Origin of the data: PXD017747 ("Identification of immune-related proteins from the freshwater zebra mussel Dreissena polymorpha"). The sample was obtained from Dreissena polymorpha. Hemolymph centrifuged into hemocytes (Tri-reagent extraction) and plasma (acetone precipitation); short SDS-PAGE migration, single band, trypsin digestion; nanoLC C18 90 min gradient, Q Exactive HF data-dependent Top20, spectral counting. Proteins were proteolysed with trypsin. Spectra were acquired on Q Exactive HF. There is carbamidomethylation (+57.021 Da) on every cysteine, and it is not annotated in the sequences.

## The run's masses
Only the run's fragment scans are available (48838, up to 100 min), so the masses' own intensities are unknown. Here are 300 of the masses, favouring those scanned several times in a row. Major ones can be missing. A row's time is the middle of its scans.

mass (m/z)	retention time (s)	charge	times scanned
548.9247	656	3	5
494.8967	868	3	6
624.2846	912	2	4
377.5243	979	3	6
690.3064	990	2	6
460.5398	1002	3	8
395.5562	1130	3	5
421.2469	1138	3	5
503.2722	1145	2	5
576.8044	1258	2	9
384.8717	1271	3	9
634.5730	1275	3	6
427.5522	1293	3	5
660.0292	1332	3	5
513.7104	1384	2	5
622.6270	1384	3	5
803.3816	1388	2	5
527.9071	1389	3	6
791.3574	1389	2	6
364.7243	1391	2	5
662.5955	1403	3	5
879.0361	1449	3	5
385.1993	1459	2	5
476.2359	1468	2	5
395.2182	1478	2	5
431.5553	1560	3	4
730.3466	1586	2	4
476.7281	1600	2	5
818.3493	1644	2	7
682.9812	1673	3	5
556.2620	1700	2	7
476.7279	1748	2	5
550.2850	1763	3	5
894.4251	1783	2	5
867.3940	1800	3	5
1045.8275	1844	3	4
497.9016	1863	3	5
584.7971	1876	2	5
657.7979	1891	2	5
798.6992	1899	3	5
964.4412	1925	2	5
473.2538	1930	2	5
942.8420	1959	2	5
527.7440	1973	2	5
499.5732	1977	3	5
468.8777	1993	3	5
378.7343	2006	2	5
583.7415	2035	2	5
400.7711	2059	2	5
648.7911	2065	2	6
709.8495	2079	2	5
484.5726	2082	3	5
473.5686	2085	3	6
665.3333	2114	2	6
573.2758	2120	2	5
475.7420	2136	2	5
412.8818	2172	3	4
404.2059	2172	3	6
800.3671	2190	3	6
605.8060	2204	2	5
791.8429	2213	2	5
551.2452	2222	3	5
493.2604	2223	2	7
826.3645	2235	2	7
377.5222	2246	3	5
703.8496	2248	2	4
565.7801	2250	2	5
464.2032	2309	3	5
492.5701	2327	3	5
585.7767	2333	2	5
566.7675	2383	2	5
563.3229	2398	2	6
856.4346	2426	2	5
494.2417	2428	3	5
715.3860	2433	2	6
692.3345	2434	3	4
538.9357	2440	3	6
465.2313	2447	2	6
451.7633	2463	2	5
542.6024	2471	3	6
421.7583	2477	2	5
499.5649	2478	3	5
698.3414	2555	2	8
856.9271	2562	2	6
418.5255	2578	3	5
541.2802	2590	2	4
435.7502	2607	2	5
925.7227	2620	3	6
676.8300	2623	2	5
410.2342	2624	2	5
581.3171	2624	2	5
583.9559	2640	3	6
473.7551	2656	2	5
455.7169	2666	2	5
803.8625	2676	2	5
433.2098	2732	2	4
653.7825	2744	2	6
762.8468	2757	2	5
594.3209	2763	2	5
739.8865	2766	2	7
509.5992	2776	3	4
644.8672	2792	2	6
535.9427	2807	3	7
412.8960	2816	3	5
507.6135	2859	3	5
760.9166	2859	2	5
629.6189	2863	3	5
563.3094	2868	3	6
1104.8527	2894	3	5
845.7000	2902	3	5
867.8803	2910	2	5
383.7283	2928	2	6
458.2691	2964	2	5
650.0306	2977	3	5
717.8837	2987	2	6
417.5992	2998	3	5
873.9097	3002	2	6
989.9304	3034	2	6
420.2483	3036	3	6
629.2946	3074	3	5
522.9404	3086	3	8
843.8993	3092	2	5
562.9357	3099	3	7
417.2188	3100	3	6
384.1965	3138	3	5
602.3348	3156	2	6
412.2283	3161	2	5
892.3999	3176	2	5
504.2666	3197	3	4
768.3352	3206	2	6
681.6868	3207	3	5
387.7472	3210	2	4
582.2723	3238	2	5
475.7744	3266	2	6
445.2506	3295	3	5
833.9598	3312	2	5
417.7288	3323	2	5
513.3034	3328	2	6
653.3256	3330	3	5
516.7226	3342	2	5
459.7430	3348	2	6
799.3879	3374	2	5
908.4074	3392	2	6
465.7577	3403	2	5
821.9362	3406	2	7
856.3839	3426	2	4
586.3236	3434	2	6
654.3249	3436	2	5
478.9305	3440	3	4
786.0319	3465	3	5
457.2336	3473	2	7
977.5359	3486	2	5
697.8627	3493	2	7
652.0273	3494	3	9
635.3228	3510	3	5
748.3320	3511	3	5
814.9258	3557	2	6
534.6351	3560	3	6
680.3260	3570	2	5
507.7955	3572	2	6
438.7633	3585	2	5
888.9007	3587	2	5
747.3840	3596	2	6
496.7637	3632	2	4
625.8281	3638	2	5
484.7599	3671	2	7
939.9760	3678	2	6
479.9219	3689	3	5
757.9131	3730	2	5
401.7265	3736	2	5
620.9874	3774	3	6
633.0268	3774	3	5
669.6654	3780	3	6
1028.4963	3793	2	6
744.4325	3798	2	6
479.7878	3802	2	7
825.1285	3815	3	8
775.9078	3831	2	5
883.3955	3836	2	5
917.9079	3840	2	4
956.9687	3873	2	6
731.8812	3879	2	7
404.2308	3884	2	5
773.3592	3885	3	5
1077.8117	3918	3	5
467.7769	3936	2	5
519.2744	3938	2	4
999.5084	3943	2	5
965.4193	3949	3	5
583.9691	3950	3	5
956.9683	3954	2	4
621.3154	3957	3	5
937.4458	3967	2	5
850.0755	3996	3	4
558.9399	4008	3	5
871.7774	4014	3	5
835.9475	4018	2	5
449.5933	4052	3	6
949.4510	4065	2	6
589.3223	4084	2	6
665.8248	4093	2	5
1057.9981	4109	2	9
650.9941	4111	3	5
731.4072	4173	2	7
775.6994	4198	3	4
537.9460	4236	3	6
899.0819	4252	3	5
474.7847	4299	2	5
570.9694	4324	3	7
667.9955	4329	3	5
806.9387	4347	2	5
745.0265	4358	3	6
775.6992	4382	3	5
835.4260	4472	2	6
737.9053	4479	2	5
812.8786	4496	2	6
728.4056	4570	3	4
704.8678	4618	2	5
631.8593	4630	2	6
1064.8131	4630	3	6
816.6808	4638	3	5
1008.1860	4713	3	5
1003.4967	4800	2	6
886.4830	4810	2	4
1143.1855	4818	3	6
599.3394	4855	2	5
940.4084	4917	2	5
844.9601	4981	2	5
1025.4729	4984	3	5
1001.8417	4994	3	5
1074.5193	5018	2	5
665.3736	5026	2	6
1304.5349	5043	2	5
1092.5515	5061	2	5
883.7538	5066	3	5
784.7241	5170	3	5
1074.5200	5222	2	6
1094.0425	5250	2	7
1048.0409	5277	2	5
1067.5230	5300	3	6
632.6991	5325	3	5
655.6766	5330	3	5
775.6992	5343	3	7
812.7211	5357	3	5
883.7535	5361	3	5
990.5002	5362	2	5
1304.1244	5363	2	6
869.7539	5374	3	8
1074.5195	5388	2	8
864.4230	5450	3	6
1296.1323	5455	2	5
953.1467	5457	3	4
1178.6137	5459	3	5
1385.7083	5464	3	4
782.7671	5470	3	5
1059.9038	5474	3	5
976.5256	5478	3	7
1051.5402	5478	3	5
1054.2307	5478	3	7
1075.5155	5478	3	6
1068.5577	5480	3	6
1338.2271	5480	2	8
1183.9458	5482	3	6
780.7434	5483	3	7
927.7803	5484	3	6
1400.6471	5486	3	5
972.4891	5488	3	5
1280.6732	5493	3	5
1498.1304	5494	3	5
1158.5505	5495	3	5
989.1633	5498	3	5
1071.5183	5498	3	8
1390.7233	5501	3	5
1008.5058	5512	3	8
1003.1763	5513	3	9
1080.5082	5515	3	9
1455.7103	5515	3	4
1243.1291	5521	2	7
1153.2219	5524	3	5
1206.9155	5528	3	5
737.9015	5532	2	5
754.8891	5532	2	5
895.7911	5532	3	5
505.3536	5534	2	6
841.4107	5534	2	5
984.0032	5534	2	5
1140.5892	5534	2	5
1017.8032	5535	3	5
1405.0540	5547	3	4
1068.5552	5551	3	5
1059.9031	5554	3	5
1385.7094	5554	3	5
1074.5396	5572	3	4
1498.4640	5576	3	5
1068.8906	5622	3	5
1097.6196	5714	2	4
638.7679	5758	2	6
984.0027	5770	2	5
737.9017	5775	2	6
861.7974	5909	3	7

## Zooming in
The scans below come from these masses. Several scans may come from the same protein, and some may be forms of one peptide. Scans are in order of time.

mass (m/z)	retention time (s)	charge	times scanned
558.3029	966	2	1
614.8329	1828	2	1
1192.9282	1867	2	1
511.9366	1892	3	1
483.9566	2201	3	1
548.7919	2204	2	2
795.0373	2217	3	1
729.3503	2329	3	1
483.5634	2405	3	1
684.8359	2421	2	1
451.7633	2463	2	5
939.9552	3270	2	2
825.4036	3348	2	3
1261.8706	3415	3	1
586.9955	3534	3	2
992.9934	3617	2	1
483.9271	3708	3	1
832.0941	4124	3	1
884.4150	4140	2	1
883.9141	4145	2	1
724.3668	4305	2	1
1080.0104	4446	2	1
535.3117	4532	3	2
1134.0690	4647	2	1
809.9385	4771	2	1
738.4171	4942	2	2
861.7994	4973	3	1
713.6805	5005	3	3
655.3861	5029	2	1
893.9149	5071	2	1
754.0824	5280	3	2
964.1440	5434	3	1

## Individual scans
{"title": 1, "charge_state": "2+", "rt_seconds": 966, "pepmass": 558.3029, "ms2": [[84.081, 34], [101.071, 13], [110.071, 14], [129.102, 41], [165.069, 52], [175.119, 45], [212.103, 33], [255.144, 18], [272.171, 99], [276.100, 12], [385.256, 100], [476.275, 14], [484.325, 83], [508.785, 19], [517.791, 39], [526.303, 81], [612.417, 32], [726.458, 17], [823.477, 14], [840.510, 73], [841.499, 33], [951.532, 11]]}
Leading candidate: M[Oxidation]QNNKVLPR [confident, 99%]
From: Alpha-macroglobulin receptor-binding domain-containing protein (DPMN_092859, A0A9D4L2A4)
Peak annotations: [(84.081, "imm(K-NH3)"), (101.071, "imm(Q)"), (175.119, "y1"), (212.103, "b2-CH4SO"), (255.144, "y2-NH3"), (272.171, "y2"), (276.100, "b2"), (385.256, "y3"), (476.275, "y8-NH3++"), (484.325, "y4"), (526.303, "p-CH4SO++"), (612.417, "y5"), (726.458, "y6"), (823.477, "y7-NH3"), (840.510, "y7"), (951.532, "y8-NH3")]

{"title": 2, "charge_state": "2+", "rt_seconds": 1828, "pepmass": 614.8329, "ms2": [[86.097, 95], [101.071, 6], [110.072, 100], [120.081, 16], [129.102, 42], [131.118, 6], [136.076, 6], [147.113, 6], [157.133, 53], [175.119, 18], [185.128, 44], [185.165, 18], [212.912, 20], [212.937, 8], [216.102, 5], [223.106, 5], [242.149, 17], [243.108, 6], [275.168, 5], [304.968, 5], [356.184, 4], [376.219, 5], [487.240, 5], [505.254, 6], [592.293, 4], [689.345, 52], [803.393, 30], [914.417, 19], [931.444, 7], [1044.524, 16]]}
Leading candidate: AIIQNPSETQK [confident, 99%]
From: Peptidase M24 domain-containing protein (DPMN_031729, A0A9D4M2N9)
Peak annotations: [(86.097, "imm(L/I)"), (101.071, "imm(Q)"), (129.102, "y1-H2O"), (147.113, "y1"), (157.133, "a2"), (185.128, "b2"), (242.149, "internal-IQ"), (243.108, "internal-QN"), (275.168, "y2"), (376.219, "y3"), (505.254, "y4"), (592.293, "y5"), (689.345, "y6"), (803.393, "y7"), (914.417, "y8-NH3"), (931.444, "y8"), (1044.524, "y9")]

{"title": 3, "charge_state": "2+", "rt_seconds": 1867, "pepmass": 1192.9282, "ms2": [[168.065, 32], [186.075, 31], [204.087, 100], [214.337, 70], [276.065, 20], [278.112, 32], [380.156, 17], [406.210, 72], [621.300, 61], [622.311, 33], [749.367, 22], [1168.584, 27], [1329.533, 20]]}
Leading candidate: YNCDDGSDQCQCMQSQCVK selected as M+2 [tentative, 45%] / YNCDDGSDQCQ[Deamidated]CMQSQCVK selected as M+1 [doubtful, 5%] / YNCDDGSDQ[Deamidated]CQCMQSQCVK selected as M+1 [doubtful, 5%]
Either deamidation, or the instrument picked a heavier isotope.
From: Alpha-macroglobulin receptor-binding domain-containing protein (DPMN_092859, A0A9D4L2A4), if the peptide is right
Peak annotations for the leading candidate: [(278.112, "b2"), (406.210, "y3"), (621.300, "y5"), (749.367, "y6")]

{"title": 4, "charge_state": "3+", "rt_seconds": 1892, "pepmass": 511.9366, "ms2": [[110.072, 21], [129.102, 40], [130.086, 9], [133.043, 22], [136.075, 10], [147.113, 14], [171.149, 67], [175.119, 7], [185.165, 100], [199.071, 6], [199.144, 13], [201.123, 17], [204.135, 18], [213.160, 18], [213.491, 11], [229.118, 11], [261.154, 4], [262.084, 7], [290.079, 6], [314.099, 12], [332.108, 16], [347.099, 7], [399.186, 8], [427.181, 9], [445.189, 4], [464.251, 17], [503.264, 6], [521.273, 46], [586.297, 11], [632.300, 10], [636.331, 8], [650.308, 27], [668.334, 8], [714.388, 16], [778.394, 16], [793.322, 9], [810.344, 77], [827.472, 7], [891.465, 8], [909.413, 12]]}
Leading candidate: VVESDLIKM[Oxidation]QNNK [confident, 99%]
From: Alpha-macroglobulin receptor-binding domain-containing protein (DPMN_092859, A0A9D4L2A4)
Peak annotations: [(129.102, "y1-H2O"), (130.086, "y1-NH3"), (147.113, "y1"), (171.149, "a2"), (199.144, "b2"), (261.154, "y2"), (503.264, "y4"), (586.297, "y5-CH4SO"), (636.331, "y11-CH4SO++"), (668.334, "y11++"), (714.388, "y6-CH4SO"), (778.394, "y6"), (827.472, "y7-CH4SO"), (891.465, "y7")]

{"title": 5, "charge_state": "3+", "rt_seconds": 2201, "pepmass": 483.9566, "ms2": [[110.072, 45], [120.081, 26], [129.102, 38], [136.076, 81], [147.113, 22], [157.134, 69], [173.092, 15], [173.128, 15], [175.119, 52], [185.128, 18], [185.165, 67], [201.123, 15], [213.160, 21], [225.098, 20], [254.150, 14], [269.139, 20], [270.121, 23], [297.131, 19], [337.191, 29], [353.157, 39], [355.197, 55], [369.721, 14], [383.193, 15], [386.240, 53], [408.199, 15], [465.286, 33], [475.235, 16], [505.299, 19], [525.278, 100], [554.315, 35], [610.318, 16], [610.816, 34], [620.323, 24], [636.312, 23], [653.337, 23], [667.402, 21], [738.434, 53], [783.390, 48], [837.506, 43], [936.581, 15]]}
Leading candidate: VLEATVVAIGHGKR [confident, 99%]
From: 10 kDa heat shock protein, mitochondrial (DPMN_062055, A0A9D4HJ05)
Peak annotations: [(110.072, "imm(H)"), (175.119, "y1"), (185.165, "a2"), (213.160, "b2"), (369.721, "y7++"), (554.315, "y5"), (667.402, "y6"), (738.434, "y7"), (837.506, "y8"), (936.581, "y9")]

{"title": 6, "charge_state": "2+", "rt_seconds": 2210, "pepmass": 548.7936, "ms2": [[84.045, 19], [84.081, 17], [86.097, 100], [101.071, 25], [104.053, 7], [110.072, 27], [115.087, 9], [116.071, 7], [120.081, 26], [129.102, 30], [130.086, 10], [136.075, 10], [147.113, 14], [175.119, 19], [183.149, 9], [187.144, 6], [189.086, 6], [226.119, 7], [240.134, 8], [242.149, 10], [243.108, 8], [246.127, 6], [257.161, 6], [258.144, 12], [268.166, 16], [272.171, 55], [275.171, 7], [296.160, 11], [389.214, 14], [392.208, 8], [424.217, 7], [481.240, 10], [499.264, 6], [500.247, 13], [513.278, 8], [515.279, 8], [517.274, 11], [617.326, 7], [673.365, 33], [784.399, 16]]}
Leading candidate: [Gln->pyro-Glu]-QAIQGVQNQK [confident, 99%]
From: Alpha-macroglobulin receptor-binding domain-containing protein (DPMN_092859, A0A9D4L2A4)
Peak annotations: [(84.045, "a1"), (84.081, "imm(K-NH3)"), (86.097, "imm(L/I)"), (101.071, "imm(Q)"), (129.102, "y1-H2O"), (130.086, "y1-NH3"), (147.113, "y1"), (242.149, "internal-IQ"), (243.108, "internal-QN"), (257.161, "y2-H2O"), (258.144, "y2-NH3"), (268.166, "a3"), (275.171, "y2"), (296.160, "b3"), (389.214, "y3"), (424.217, "b4"), (481.240, "b5"), (499.264, "y4-H2O"), (500.247, "y4-NH3"), (517.274, "y4"), (673.365, "y6"), (784.399, "y7-NH3")]

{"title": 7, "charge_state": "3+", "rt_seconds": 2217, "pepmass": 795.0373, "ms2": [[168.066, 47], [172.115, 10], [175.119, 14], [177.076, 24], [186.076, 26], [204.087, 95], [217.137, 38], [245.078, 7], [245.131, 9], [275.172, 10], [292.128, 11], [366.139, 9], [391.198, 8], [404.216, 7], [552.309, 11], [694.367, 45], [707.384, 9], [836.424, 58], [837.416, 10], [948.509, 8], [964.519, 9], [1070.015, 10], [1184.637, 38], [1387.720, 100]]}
Leading candidate: unassigned

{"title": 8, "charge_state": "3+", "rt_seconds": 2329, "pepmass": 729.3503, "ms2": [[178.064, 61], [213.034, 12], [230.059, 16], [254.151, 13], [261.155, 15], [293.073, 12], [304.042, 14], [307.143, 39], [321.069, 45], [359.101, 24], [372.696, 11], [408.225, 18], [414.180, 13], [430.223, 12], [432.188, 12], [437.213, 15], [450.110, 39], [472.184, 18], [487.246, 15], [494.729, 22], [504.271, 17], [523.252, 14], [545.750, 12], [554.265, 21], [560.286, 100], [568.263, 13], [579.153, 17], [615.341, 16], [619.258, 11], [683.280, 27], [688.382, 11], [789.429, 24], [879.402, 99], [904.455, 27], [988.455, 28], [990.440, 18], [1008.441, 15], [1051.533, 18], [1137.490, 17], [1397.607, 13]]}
Leading candidate: RLCGKEEDFFDTKPGVCK [leaning, 75%]
Peak annotations: [(254.151, "internal-PGV"), (307.143, "y2"), (372.696, "b6++"), (414.180, "internal-PGVC"), (430.223, "b3"), (437.213, "b7++"), (487.246, "b4"), (494.729, "b8++"), (560.286, "y5"), (568.263, "b9++"), (615.341, "b5"), (688.382, "y6"), (789.429, "y7"), (904.455, "y8"), (988.455, "b8"), (1051.533, "y9"), (1397.607, "b11")]

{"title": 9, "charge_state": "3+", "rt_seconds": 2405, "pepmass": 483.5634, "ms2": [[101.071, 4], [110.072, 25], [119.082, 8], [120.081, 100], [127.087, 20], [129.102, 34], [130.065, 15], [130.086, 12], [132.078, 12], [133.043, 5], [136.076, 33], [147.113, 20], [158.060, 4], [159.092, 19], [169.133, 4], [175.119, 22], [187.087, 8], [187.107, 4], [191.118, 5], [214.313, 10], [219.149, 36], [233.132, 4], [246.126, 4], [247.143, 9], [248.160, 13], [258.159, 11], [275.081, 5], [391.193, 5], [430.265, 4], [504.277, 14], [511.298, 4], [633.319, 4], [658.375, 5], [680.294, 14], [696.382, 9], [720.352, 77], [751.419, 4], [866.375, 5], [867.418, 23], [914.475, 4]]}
Leading candidate: NCM[Oxidation]IAFNAHLNK [fairly confident, 90%]
From: C1q domain-containing protein (DPMN_104995, A0A9D4K0J0)
Peak annotations: [(110.072, "imm(H)"), (120.081, "imm(F)"), (129.102, "y1-H2O"), (130.086, "y1-NH3"), (133.043, "imm(C(cam))"), (147.113, "y1"), (275.081, "b2"), (511.298, "y4"), (696.382, "y6"), (914.475, "y8")]

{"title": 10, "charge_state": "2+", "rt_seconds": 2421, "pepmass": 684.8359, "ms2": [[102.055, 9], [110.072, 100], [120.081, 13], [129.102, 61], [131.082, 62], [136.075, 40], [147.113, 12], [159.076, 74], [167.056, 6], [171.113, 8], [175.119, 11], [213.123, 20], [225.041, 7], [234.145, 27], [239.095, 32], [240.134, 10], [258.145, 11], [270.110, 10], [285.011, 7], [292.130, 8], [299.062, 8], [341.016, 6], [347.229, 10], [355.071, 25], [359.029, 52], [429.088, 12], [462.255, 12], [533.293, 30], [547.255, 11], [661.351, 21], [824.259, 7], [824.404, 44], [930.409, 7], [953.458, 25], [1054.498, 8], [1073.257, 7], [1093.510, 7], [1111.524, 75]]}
Leading candidate: SAVGTEYQADLSK [confident, 99%]
From: SH3 domain-containing protein (DPMN_053026, A0A9D4CMY5)
Peak annotations: [(102.055, "imm(E)"), (129.102, "y1-H2O"), (131.082, "a2"), (136.075, "imm(Y)"), (147.113, "y1"), (159.076, "b2"), (171.113, "internal-AV"), (234.145, "y2"), (240.134, "b3-H2O"), (258.145, "b3"), (292.130, "internal-YQ"), (347.229, "y3"), (462.255, "y4"), (533.293, "y5"), (547.255, "y10-H2O++"), (661.351, "y6"), (824.404, "y7"), (953.458, "y8"), (1054.498, "y9"), (1093.510, "y10-H2O"), (1111.524, "y10")]

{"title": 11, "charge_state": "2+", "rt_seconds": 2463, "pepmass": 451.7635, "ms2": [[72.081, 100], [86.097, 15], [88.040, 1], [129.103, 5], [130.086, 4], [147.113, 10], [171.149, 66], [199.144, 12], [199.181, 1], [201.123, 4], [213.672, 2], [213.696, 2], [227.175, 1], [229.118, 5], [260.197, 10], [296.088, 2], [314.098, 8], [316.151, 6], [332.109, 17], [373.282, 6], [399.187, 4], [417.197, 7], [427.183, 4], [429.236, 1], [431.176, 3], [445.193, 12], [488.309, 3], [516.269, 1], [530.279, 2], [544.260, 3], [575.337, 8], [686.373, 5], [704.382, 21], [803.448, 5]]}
Relative to scan 4, the neutral mass is about 631.28 Da lighter. The peaks in common include that scan's b2 and y1. Shifted by that mass: that scan's y7 to 260.197 (y2 here).
Leading candidate: VVESDLIK [confident, 99%]
From: Alpha-macroglobulin receptor-binding domain-containing protein (DPMN_092859, A0A9D4L2A4)
Peak annotations: [(72.081, "imm(V)"), (86.097, "imm(L/I)"), (88.040, "imm(D)"), (129.103, "y1-H2O"), (130.086, "y1-NH3"), (147.113, "y1"), (171.149, "a2"), (199.144, "b2"), (199.181, "internal-LI-CO"), (201.123, "internal-VE-CO"), (227.175, "internal-LI"), (229.118, "internal-VE"), (260.197, "y2"), (314.098, "internal-ESD-H2O"), (316.151, "internal-VES"), (332.109, "internal-ESD"), (373.282, "y3"), (429.236, "internal-SDLI"), (431.176, "internal-VESD"), (445.193, "internal-ESDL"), (488.309, "y4"), (575.337, "y5"), (686.373, "y6-H2O"), (704.382, "y6"), (803.448, "y7")]

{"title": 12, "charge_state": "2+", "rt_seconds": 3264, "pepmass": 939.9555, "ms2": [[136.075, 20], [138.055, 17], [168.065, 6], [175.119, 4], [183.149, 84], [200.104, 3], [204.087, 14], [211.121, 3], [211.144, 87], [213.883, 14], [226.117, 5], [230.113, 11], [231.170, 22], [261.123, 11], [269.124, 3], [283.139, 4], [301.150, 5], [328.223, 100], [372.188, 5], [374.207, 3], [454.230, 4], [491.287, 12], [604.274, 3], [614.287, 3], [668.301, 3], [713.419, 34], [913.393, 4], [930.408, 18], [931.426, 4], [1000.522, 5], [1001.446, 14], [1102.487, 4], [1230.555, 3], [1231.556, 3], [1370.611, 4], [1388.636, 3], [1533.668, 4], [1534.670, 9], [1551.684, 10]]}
Leading candidate: unknown

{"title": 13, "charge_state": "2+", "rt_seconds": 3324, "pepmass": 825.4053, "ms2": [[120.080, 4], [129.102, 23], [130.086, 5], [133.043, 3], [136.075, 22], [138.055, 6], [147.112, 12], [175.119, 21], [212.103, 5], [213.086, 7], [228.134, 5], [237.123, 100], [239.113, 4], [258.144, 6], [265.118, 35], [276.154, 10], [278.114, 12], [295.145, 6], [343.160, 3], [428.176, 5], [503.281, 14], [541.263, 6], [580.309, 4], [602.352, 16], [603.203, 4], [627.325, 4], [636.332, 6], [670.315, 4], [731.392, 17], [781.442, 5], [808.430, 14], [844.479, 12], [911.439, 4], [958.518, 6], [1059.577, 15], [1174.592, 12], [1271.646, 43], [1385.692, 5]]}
Leading candidate: TYNPDTNLEVNIEK [confident, 99%]
From: Alpha-macroglobulin receptor-binding domain-containing protein (DPMN_092859, A0A9D4L2A4)
Peak annotations: [(129.102, "y1-H2O"), (130.086, "y1-NH3"), (136.075, "imm(Y)"), (147.112, "y1"), (212.103, "internal-NP"), (213.086, "internal-PD"), (228.134, "internal-NL"), (237.123, "a2"), (258.144, "y2-H2O"), (265.118, "b2"), (276.154, "y2"), (278.114, "internal-YN"), (343.160, "internal-EVN"), (428.176, "internal-NPDT"), (503.281, "y4"), (541.263, "internal-PDTNL"), (602.352, "y5"), (627.325, "y11-H2O++"), (636.332, "y11++"), (731.392, "y6"), (844.479, "y7"), (958.518, "y8"), (1059.577, "y9"), (1174.592, "y10"), (1271.646, "y11"), (1385.692, "y12")]

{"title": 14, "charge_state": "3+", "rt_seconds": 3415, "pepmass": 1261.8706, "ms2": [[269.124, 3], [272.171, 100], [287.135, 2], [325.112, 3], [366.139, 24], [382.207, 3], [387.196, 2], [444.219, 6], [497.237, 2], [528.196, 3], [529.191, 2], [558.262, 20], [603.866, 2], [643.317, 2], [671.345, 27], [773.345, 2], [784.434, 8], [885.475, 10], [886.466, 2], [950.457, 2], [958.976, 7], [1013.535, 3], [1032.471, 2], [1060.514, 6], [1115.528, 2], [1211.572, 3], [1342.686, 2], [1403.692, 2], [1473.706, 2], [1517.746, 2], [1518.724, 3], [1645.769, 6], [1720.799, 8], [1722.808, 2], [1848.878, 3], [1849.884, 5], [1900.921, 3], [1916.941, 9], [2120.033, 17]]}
Leading candidate: no peptide assigned

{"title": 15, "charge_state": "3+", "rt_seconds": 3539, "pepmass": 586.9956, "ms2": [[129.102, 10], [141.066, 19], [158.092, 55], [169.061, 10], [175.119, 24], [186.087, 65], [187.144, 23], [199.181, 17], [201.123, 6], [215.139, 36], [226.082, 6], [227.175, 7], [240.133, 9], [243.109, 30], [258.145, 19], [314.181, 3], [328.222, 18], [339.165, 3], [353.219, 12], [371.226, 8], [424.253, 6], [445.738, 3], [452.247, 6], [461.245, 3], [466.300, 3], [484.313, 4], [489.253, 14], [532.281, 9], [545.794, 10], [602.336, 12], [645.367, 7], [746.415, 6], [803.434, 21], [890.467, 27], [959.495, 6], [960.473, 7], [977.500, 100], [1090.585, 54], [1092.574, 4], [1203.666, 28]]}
Leading candidate: NAGVTLLISSGTLNKDR [leaning, 75%]
Peak annotations: [(158.092, "a2"), (169.061, "b2-NH3"), (175.119, "y1"), (186.087, "b2"), (187.144, "internal-TL-CO"), (199.181, "internal-LL-CO"), (201.123, "internal-VT"), (215.139, "internal-TL"), (226.082, "b3-NH3"), (227.175, "internal-LL"), (240.133, "internal-GVT-H2O"), (243.109, "b3"), (258.145, "internal-GVT"), (314.181, "y5-H2O++"), (328.222, "internal-TLL"), (371.226, "internal-GVTL"), (445.738, "y8++"), (489.253, "y9++"), (532.281, "y4"), (545.794, "y10++"), (602.336, "y11++"), (645.367, "y5"), (746.415, "y6"), (803.434, "y7"), (890.467, "y8"), (959.495, "y9-H2O"), (960.473, "y9-NH3"), (977.500, "y9"), (1090.585, "y10"), (1203.666, "y11")]

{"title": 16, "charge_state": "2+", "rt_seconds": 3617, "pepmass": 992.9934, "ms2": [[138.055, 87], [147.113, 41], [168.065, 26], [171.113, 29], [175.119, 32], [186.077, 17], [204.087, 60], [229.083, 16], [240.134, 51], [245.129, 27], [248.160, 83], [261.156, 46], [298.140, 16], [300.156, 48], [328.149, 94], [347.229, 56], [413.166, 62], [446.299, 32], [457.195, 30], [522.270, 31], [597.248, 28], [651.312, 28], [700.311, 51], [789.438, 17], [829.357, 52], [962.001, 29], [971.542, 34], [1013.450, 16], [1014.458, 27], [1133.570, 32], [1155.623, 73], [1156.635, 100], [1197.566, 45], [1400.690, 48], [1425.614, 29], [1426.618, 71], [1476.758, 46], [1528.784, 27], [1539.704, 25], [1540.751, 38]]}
Leading candidate: ADVEK[Carbamyl]DEPSPAEDIVVTK [tentative, 40%]
From: Peptidase M24 domain-containing protein (DPMN_031729, A0A9D4M2N9), if the peptide is right
Peak annotations: [(147.113, "y1"), (248.160, "y2"), (298.140, "internal-PAE"), (347.229, "y3"), (413.166, "internal-PAED"), (446.299, "y4"), (597.248, "internal-PSPAED"), (971.542, "y9"), (1155.623, "y11"), (1156.635, "y11 iso1"), (1426.618, "b13"), (1539.704, "b14")]

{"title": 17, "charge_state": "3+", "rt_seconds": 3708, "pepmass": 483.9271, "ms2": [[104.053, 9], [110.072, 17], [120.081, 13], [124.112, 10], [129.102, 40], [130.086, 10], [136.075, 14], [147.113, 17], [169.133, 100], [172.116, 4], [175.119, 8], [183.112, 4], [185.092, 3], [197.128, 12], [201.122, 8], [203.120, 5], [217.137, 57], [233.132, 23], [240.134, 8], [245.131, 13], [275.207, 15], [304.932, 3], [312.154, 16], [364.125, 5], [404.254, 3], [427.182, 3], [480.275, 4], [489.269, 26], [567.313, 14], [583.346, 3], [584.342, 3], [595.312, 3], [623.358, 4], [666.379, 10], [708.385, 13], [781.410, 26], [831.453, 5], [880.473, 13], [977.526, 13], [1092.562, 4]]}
Leading candidate: LMLDPVDVYEKK [confident, 99%]
From: Beta-lactamase-related domain-containing protein (DPMN_117232, A0A9D4QUP4)
Peak annotations: [(104.053, "imm(M)"), (129.102, "y1-H2O"), (130.086, "y1-NH3"), (136.075, "imm(Y)"), (147.113, "y1"), (169.133, "internal-PV-CO"), (197.128, "internal-PV"), (217.137, "a2"), (245.131, "b2"), (275.207, "y2"), (312.154, "internal-DPV"), (404.254, "y3"), (427.182, "internal-DPVD"), (489.269, "y8++"), (567.313, "y4"), (666.379, "y5"), (781.410, "y6"), (880.473, "y7"), (977.526, "y8"), (1092.562, "y9")]

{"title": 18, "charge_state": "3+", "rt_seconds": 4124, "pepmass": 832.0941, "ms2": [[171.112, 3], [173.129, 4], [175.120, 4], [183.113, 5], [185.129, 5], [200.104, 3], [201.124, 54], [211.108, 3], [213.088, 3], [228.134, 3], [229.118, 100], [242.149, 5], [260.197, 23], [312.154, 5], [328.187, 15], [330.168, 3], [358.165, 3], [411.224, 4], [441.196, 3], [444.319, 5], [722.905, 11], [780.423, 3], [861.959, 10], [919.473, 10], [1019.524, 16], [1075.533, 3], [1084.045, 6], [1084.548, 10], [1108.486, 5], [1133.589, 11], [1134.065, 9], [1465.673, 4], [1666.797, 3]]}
Leading candidate: VEVETVDYDSTREIQSAQAIIK [fairly confident, 90%]
From: Alpha-macroglobulin receptor-binding domain-containing protein (DPMN_092859, A0A9D4L2A4)
Peak annotations: [(185.129, "internal-AI"), (200.104, "internal-AQ"), (201.124, "a2"), (211.108, "b2-H2O"), (229.118, "b2"), (242.149, "internal-IQ"), (260.197, "y2"), (312.154, "internal-VET-H2O"), (328.187, "b3"), (330.168, "internal-VET"), (444.319, "y4"), (722.905, "y13++"), (780.423, "y14++"), (861.959, "y15++"), (919.473, "y16++"), (1019.524, "y18++"), (1075.533, "y19-NH3++"), (1084.045, "y19++"), (1084.548, "y19++ iso1"), (1133.589, "y20++")]

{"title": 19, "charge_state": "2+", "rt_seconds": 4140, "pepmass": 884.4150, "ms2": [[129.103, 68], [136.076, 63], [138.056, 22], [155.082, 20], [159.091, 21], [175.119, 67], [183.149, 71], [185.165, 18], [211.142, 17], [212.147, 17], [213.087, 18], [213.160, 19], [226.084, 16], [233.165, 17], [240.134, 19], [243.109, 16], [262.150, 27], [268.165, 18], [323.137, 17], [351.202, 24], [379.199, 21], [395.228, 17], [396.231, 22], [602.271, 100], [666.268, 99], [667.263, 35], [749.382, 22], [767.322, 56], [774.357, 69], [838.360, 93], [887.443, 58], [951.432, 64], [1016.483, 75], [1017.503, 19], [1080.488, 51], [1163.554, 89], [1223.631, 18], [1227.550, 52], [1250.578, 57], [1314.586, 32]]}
Leading candidate: GQGPLSFELATPM[Oxidation]SCR selected as M+1 [fairly confident, 95%]
From: Uncharacterized protein (DPMN_163188, A0A9D4IU72)
Peak annotations: [(175.119, "y1"), (226.084, "b3-NH3"), (243.109, "b3"), (268.165, "internal-GPL"), (323.137, "b4-NH3"), (602.271, "y5-CH4SO"), (666.268, "y5"), (767.322, "y6"), (774.357, "y7-CH4SO"), (838.360, "y7"), (887.443, "y8-CH4SO"), (951.432, "y8"), (1016.483, "y9-CH4SO"), (1080.488, "y9"), (1163.554, "y10-CH4SO"), (1227.550, "y10"), (1250.578, "y11-CH4SO"), (1314.586, "y11")]

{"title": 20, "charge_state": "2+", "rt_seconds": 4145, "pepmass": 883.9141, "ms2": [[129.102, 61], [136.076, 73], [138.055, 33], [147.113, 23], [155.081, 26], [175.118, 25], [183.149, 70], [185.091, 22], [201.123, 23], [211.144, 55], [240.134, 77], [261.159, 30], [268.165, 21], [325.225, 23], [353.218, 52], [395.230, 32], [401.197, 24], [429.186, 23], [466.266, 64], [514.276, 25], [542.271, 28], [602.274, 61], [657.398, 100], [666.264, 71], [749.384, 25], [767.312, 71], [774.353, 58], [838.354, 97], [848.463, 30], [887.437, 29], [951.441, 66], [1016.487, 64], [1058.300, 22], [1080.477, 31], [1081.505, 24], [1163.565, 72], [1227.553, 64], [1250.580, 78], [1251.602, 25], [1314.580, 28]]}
Leading candidate: GQGPLSFELATPM[Oxidation]SCR [confident, 99%]
From: Uncharacterized protein (DPMN_163188, A0A9D4IU72)
Peak annotations: [(175.118, "y1"), (268.165, "internal-GPL"), (602.274, "y5-CH4SO"), (666.264, "y5"), (767.312, "y6"), (774.353, "y7-CH4SO"), (838.354, "y7"), (887.437, "y8-CH4SO"), (951.441, "y8"), (1016.487, "y9-CH4SO"), (1080.477, "y9"), (1227.553, "y10"), (1250.580, "y11-CH4SO"), (1314.580, "y11")]

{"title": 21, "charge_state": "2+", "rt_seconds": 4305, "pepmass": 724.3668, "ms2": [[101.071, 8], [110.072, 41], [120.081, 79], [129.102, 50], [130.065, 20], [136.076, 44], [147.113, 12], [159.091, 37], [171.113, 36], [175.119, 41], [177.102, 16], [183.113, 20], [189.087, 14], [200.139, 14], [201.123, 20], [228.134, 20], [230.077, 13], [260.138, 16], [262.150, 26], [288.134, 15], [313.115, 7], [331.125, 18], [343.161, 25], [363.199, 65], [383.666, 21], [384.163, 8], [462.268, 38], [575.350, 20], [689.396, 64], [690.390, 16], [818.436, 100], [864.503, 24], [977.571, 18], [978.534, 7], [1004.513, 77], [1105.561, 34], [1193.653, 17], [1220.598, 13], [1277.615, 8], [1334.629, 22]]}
Leading candidate: LGGDTWENLVTSR [fairly confident, 90%]
From: Beta-lactamase-related domain-containing protein (DPMN_117232, A0A9D4QUP4)
Peak annotations: [(159.091, "imm(W)"), (171.113, "b2"), (175.119, "y1"), (183.113, "internal-VT-H2O"), (189.087, "internal-TS"), (200.139, "a3"), (201.123, "internal-VT"), (228.134, "b3"), (230.077, "internal-GGD"), (260.138, "internal-TW-CO"), (262.150, "y2"), (288.134, "internal-TW"), (331.125, "internal-GGDT"), (343.161, "b4"), (363.199, "y3"), (462.268, "y4"), (575.350, "y5"), (689.396, "y6"), (818.436, "y7"), (1004.513, "y8"), (1105.561, "y9"), (1220.598, "y10"), (1277.615, "y11"), (1334.629, "y12")]

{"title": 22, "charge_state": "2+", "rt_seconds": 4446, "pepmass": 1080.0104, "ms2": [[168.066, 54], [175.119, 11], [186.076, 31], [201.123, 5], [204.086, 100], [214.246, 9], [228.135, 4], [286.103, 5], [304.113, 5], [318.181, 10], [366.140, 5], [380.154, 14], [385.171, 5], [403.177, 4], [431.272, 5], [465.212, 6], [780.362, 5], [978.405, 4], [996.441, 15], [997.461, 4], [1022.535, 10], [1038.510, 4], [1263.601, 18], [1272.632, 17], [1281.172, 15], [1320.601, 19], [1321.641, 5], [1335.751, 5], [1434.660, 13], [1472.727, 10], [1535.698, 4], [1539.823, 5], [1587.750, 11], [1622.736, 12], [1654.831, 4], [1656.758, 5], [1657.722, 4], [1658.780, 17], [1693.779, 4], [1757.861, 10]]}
Leading candidate: FGLFASTNGPGLSESQSTAMR selected as M+1 [fairly confident, 90%]
From: Beta-lactamase-related domain-containing protein (DPMN_117232, A0A9D4QUP4)
Peak annotations: [(175.119, "y1"), (286.103, "internal-SES-H2O"), (304.113, "internal-SES"), (318.181, "b3"), (780.362, "y7"), (996.441, "y9"), (997.461, "y20-NH3++"), (1263.601, "y12"), (1320.601, "y13"), (1434.660, "y14"), (1535.698, "y15"), (1622.736, "y16"), (1693.779, "y17")]

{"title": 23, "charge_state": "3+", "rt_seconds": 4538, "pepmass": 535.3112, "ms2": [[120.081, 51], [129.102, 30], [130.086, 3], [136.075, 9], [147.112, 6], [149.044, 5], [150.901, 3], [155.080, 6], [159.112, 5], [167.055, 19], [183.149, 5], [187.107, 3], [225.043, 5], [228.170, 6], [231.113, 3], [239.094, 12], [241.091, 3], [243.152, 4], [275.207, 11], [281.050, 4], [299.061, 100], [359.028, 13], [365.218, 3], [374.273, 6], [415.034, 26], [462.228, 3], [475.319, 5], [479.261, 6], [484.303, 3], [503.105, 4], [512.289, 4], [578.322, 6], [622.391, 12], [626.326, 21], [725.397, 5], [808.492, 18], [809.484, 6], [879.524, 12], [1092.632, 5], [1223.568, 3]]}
Leading candidate: FPGPINVASVFTVKK [confident, 99%]
From: MD-2-related lipid-recognition domain-containing protein (DPMN_188865, A0A9D4DSZ5)
Peak annotations: [(120.081, "imm(F)"), (129.102, "y1-H2O"), (130.086, "y1-NH3"), (147.112, "y1"), (275.207, "y2"), (365.218, "internal-PGPI"), (374.273, "y3"), (475.319, "y4"), (479.261, "internal-PGPIN"), (512.289, "b5"), (622.391, "y5"), (626.326, "b6"), (725.397, "b7"), (808.492, "y7"), (879.524, "y8"), (1092.632, "y10")]

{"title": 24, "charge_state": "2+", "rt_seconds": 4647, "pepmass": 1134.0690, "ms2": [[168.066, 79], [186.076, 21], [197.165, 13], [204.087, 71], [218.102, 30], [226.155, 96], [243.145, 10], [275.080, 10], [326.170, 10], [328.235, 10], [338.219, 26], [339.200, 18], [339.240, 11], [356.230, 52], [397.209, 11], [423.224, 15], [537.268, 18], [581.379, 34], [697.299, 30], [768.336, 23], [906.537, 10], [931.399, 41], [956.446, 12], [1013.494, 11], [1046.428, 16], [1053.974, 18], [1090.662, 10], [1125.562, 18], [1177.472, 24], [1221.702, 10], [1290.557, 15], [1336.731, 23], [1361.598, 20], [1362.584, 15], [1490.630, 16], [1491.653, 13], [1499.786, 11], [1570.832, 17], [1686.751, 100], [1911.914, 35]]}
Leading candidate: KNLPKPVDALMEYACNFEK [confident, 99%]
From: Alpha-macroglobulin receptor-binding domain-containing protein (DPMN_092859, A0A9D4L2A4)
Peak annotations: [(226.155, "internal-PK"), (243.145, "b2"), (275.080, "internal-CN"), (328.235, "a3"), (338.219, "b3-H2O"), (339.200, "b3-NH3"), (339.240, "internal-LPK"), (356.230, "b3"), (423.224, "y3"), (537.268, "y4"), (581.379, "b5"), (697.299, "y5"), (768.336, "y6"), (931.399, "y7"), (956.446, "y16++"), (1336.731, "b12"), (1490.630, "y12"), (1499.786, "b13"), (1570.832, "b14"), (1686.751, "y14"), (1911.914, "y16")]

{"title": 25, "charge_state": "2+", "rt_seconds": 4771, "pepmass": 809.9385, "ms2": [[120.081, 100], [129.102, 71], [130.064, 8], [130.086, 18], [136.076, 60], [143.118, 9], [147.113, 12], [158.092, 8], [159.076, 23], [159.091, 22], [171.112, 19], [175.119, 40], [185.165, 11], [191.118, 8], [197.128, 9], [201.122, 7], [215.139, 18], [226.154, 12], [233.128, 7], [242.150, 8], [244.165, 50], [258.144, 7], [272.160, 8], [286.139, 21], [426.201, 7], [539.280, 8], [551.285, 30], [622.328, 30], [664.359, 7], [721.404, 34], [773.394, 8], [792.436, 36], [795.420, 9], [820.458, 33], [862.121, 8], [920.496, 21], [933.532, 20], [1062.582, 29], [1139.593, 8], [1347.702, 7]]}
Leading candidate: TGLDGLEIGVISGYPK [confident, 99%]
From: a variant or close relative of Beta-lactamase-related domain-containing protein (DPMN_117232, A0A9D4QUP4)
Peak annotations: [(129.102, "y1-H2O"), (130.086, "y1-NH3"), (136.076, "imm(Y)"), (147.113, "y1"), (159.076, "b2"), (226.154, "y2-H2O"), (244.165, "y2"), (258.144, "internal-ISG"), (272.160, "b3"), (286.139, "internal-GLD"), (426.201, "b5-H2O"), (539.280, "b6-H2O"), (551.285, "y5"), (664.359, "y6"), (820.458, "y8"), (933.532, "y9"), (1062.582, "y10"), (1347.702, "y13")]

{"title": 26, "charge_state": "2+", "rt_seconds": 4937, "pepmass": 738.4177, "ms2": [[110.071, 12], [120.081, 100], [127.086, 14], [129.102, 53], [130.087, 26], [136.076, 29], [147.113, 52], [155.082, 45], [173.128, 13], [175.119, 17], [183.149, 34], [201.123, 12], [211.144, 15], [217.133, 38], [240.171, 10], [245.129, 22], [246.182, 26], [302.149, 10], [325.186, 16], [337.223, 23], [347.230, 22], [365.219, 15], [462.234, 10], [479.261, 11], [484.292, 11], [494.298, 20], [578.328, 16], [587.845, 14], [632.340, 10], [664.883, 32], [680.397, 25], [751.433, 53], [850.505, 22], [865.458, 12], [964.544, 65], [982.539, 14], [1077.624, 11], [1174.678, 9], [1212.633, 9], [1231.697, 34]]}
Relative to scan 23, this peptide measures about 128.09 Da lighter. Recurring here: scan 23's y1. Moved by the same mass: that scan's y3 to 246.182 (y2 here), y4 to 347.230 (y3 here), y5 to 494.298 (y4 here), y7 to 680.397 (y6 here), y8 to 751.433 (y7 here).
Leading candidate: FPGPINVASVFTVK [confident, 99%]
From: MD-2-related lipid-recognition domain-containing protein (DPMN_188865, A0A9D4DSZ5)
Peak annotations: [(120.081, "imm(F)"), (127.086, "internal-PG-CO"), (129.102, "y1-H2O"), (130.087, "y1-NH3"), (147.113, "y1"), (155.082, "internal-PG"), (173.128, "internal-TV-CO"), (183.149, "internal-PI-CO"), (201.123, "internal-TV"), (211.144, "internal-PI"), (217.133, "a2"), (245.129, "b2"), (246.182, "y2"), (302.149, "b3"), (325.186, "internal-PIN"), (347.230, "y3"), (365.219, "internal-PGPI"), (479.261, "internal-PGPIN"), (494.298, "y4"), (578.328, "internal-PGPINV"), (587.845, "y11++"), (664.883, "y13++"), (680.397, "y6"), (751.433, "y7"), (850.505, "y8"), (865.458, "b9-H2O"), (964.544, "y9"), (982.539, "b10"), (1077.624, "y10"), (1174.678, "y11"), (1212.633, "b12-H2O"), (1231.697, "y12")]

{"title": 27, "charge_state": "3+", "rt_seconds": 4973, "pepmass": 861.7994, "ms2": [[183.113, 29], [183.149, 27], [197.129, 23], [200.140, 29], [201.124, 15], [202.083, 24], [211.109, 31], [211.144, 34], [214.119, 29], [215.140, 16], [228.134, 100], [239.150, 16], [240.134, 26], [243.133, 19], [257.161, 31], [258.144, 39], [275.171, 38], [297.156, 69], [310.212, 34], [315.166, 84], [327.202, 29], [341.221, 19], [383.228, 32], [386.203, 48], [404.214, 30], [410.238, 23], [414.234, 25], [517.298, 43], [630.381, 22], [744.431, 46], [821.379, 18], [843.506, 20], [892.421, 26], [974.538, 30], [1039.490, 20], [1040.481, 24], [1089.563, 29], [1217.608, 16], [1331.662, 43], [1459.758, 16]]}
Leading candidate: INSLVNLLEQKNQDMVNLLEQK [confident, 99%]
From: C1q domain-containing protein (DPMN_104995, A0A9D4K0J0)
Peak annotations: [(183.113, "internal-SL-H2O"), (200.140, "a2"), (201.124, "internal-SL"), (202.083, "internal-NS"), (211.109, "b2-NH3"), (214.119, "internal-VN"), (215.140, "internal-LE-CO"), (228.134, "b2"), (243.133, "internal-LE"), (257.161, "y2-H2O"), (258.144, "y2-NH3"), (275.171, "y2"), (297.156, "b3-H2O"), (315.166, "b3"), (327.202, "internal-LVN"), (341.221, "internal-NLL"), (386.203, "y3-H2O"), (404.214, "y3"), (410.238, "b4-H2O"), (414.234, "internal-NSLV"), (517.298, "y4"), (630.381, "y5"), (744.431, "y6"), (974.538, "y8"), (1089.563, "y9"), (1331.662, "y11"), (1459.758, "y12")]
Looks chimeric with: VPLVSTADFKEIELFATNECLGK, charge 3, m/z 861.11; its peaks: b2 197.129, b3 310.212, y7 821.379, y8 892.421, y9 1039.490

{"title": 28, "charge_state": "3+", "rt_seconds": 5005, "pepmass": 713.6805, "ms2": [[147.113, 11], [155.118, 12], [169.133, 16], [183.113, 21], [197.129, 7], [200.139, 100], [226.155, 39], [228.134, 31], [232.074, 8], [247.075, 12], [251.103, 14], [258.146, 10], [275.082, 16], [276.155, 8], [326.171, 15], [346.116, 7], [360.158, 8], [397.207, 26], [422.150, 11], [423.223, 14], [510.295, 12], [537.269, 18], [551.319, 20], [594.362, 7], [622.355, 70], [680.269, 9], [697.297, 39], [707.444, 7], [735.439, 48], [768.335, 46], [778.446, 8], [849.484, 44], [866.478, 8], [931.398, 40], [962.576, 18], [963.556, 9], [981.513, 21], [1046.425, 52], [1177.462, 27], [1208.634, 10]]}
Compared with scan 24, the neutral mass is about 128.10 Da lighter. Shared peaks include that scan's y3, y4, y5, y6 and y7. Moved by the same mass: scan 24's b12 to 1208.634 (b11 here).
Leading candidate: NLPKPVDALMEYACNFEK [fairly confident, 90%]
From: Alpha-macroglobulin receptor-binding domain-containing protein (DPMN_092859, A0A9D4L2A4)
Peak annotations: [(147.113, "y1"), (200.139, "a2"), (228.134, "b2"), (258.146, "y2-H2O"), (276.155, "y2"), (346.116, "internal-ACN"), (422.150, "internal-CNF"), (423.223, "y3"), (537.269, "y4"), (680.269, "y5-NH3"), (697.297, "y5"), (768.335, "y6"), (931.398, "y7"), (1208.634, "b11")]

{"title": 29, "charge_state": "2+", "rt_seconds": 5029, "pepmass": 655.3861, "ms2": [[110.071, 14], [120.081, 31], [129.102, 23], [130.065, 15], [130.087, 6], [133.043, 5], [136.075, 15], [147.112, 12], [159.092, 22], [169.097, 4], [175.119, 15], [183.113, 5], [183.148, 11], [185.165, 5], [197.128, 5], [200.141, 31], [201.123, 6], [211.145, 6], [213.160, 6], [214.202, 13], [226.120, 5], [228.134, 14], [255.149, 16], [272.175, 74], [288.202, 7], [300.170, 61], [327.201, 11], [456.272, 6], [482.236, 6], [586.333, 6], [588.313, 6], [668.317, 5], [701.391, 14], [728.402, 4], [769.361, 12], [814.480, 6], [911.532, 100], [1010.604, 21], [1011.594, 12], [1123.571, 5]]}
Leading candidate: WLVPLLNGEIR [confident, 99%]
From: Acyl-CoA dehydrogenase (DPMN_187919, A0A9D4DPW6)
Peak annotations: [(159.092, "imm(W)"), (175.119, "y1"), (183.148, "internal-PL-CO"), (185.165, "internal-LV-CO"), (197.128, "internal-VP"), (211.145, "internal-PL"), (213.160, "internal-LV"), (272.175, "a2"), (288.202, "y2"), (300.170, "b2"), (456.272, "y8++"), (588.313, "y5"), (701.391, "y6"), (814.480, "y7"), (911.532, "y8"), (1010.604, "y9")]
Looks chimeric with: NIVLDLTAPSGITWGSYR, charge 3, m/z 655.02; its peaks: b2 228.134, b3 327.201, y4 482.236, y5 668.317, y6 769.361

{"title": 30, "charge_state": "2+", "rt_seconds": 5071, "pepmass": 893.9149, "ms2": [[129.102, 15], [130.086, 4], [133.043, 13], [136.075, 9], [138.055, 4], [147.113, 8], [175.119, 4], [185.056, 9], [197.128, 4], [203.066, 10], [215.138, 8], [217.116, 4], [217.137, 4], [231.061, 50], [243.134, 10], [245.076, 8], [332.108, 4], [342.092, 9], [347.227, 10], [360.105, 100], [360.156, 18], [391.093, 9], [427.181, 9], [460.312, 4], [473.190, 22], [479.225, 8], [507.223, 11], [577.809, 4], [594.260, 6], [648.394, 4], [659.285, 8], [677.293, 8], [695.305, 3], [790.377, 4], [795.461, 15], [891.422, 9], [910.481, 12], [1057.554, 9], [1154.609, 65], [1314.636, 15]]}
Leading candidate: no peptide assigned

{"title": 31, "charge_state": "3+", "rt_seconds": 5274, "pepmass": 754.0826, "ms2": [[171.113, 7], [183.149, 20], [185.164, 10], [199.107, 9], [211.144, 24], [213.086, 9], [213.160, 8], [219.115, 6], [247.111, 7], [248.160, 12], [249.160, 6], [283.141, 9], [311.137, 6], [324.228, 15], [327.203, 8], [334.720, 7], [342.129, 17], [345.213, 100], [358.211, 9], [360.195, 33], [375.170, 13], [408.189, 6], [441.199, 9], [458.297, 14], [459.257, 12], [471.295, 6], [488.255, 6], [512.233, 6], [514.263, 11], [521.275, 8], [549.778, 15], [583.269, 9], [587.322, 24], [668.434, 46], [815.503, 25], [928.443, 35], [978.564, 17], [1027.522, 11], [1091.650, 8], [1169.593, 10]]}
Leading candidate: none found

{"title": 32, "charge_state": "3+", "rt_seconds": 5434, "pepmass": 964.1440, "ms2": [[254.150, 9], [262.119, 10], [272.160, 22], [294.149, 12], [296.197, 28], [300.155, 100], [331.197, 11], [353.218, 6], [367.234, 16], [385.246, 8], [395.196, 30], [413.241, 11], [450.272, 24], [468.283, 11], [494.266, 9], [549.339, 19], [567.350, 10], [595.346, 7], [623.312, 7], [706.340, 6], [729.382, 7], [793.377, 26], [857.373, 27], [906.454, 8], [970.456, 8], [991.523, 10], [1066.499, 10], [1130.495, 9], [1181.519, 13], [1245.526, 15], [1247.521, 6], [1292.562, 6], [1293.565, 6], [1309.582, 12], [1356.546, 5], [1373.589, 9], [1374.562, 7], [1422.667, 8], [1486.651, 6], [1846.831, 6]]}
Leading candidate: no reliable match
Seems to contain ions of: GEILPVVATVFNYLQDCISM[Oxidation]EVTM[Oxidation]K, charge 3, m/z 963.81; its peaks: y2 294.149, b3 300.155, y3 395.196, b4 413.241, y4 494.266, y7 857.373, y8 970.456, y9 1130.495, y12 1486.651

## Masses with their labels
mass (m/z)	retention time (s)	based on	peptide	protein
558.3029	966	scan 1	M[Oxidation]QNNKVLPR	Alpha-macroglobulin receptor-binding domain-containing protein (A0A9D4L2A4)
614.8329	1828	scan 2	AIIQNPSETQK	Peptidase M24 domain-containing protein (A0A9D4M2N9)
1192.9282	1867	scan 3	YNCDDGSDQCQCMQSQCVK selected as M+2 (only a guess)	Alpha-macroglobulin receptor-binding domain-containing protein (A0A9D4L2A4), if the peptide is right
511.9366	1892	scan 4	VVESDLIKM[Oxidation]QNNK	Alpha-macroglobulin receptor-binding domain-containing protein (A0A9D4L2A4)
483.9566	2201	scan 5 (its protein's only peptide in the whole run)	VLEATVVAIGHGKR	10 kDa heat shock protein, mitochondrial (A0A9D4HJ05) (rests on one peptide)
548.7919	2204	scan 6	[Gln->pyro-Glu]-QAIQGVQNQK	Alpha-macroglobulin receptor-binding domain-containing protein (A0A9D4L2A4)
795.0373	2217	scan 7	unknown	-
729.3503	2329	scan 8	RLCGKEEDFFDTKPGVCK (uncertain)	-
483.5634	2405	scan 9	NCM[Oxidation]IAFNAHLNK	C1q domain-containing protein (A0A9D4K0J0)
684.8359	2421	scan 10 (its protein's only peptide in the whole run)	SAVGTEYQADLSK	SH3 domain-containing protein (A0A9D4CMY5) (rests on one peptide)
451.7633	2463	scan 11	VVESDLIK	Alpha-macroglobulin receptor-binding domain-containing protein (A0A9D4L2A4)
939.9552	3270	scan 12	unknown	-
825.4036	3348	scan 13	TYNPDTNLEVNIEK	Alpha-macroglobulin receptor-binding domain-containing protein (A0A9D4L2A4)
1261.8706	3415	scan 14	unknown	-
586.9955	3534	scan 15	NAGVTLLISSGTLNKDR (uncertain)	-
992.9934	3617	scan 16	ADVEK[Carbamyl]DEPSPAEDIVVTK (only a guess)	Peptidase M24 domain-containing protein (A0A9D4M2N9), if the peptide is right
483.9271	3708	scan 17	LMLDPVDVYEKK	Beta-lactamase-related domain-containing protein (A0A9D4QUP4)
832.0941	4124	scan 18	VEVETVDYDSTREIQSAQAIIK	Alpha-macroglobulin receptor-binding domain-containing protein (A0A9D4L2A4)
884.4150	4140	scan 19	GQGPLSFELATPM[Oxidation]SCR selected as M+1	Uncharacterized protein (A0A9D4IU72)
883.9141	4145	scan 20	GQGPLSFELATPM[Oxidation]SCR	Uncharacterized protein (A0A9D4IU72)
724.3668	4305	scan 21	LGGDTWENLVTSR	Beta-lactamase-related domain-containing protein (A0A9D4QUP4)
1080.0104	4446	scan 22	FGLFASTNGPGLSESQSTAMR selected as M+1	Beta-lactamase-related domain-containing protein (A0A9D4QUP4)
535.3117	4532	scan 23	FPGPINVASVFTVKK	MD-2-related lipid-recognition domain-containing protein (A0A9D4DSZ5)
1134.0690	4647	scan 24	KNLPKPVDALMEYACNFEK	Alpha-macroglobulin receptor-binding domain-containing protein (A0A9D4L2A4)
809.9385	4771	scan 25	TGLDGLEIGVISGYPK	a variant or close relative of Beta-lactamase-related domain-containing protein (A0A9D4QUP4)
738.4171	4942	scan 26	FPGPINVASVFTVK	MD-2-related lipid-recognition domain-containing protein (A0A9D4DSZ5)
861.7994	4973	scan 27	INSLVNLLEQKNQDMVNLLEQK	C1q domain-containing protein (A0A9D4K0J0)
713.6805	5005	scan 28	NLPKPVDALMEYACNFEK	Alpha-macroglobulin receptor-binding domain-containing protein (A0A9D4L2A4)
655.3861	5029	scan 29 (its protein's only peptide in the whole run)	WLVPLLNGEIR	Acyl-CoA dehydrogenase (A0A9D4DPW6) (rests on one peptide)
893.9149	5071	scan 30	unknown	-
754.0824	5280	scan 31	unknown	-
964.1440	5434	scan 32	unknown	-

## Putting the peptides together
- Scans 1, 4, 6, 11, 13, 18, 24 and 28: 8 peptides of Alpha-macroglobulin receptor-binding domain-containing protein (DPMN_092859, A0A9D4L2A4). These scans cover residues 163-176, 293-302, 332-348, 461-479 and 486-507 of its 598 residues. Scan 3 may belong here too.
- Scans 9 and 27: 2 peptides of C1q domain-containing protein (DPMN_104995, A0A9D4K0J0). These scans cover residues 12-33 and 98-109 of its 202 residues.
- Scans 17, 21, 22 and 25: 4 peptides of Beta-lactamase-related domain-containing protein (DPMN_117232, A0A9D4QUP4) or of its close relatives.
- Scans 23 and 26: 2 peptides of MD-2-related lipid-recognition domain-containing protein (DPMN_188865, A0A9D4DSZ5). These scans cover residues 88-102 of its 206 residues.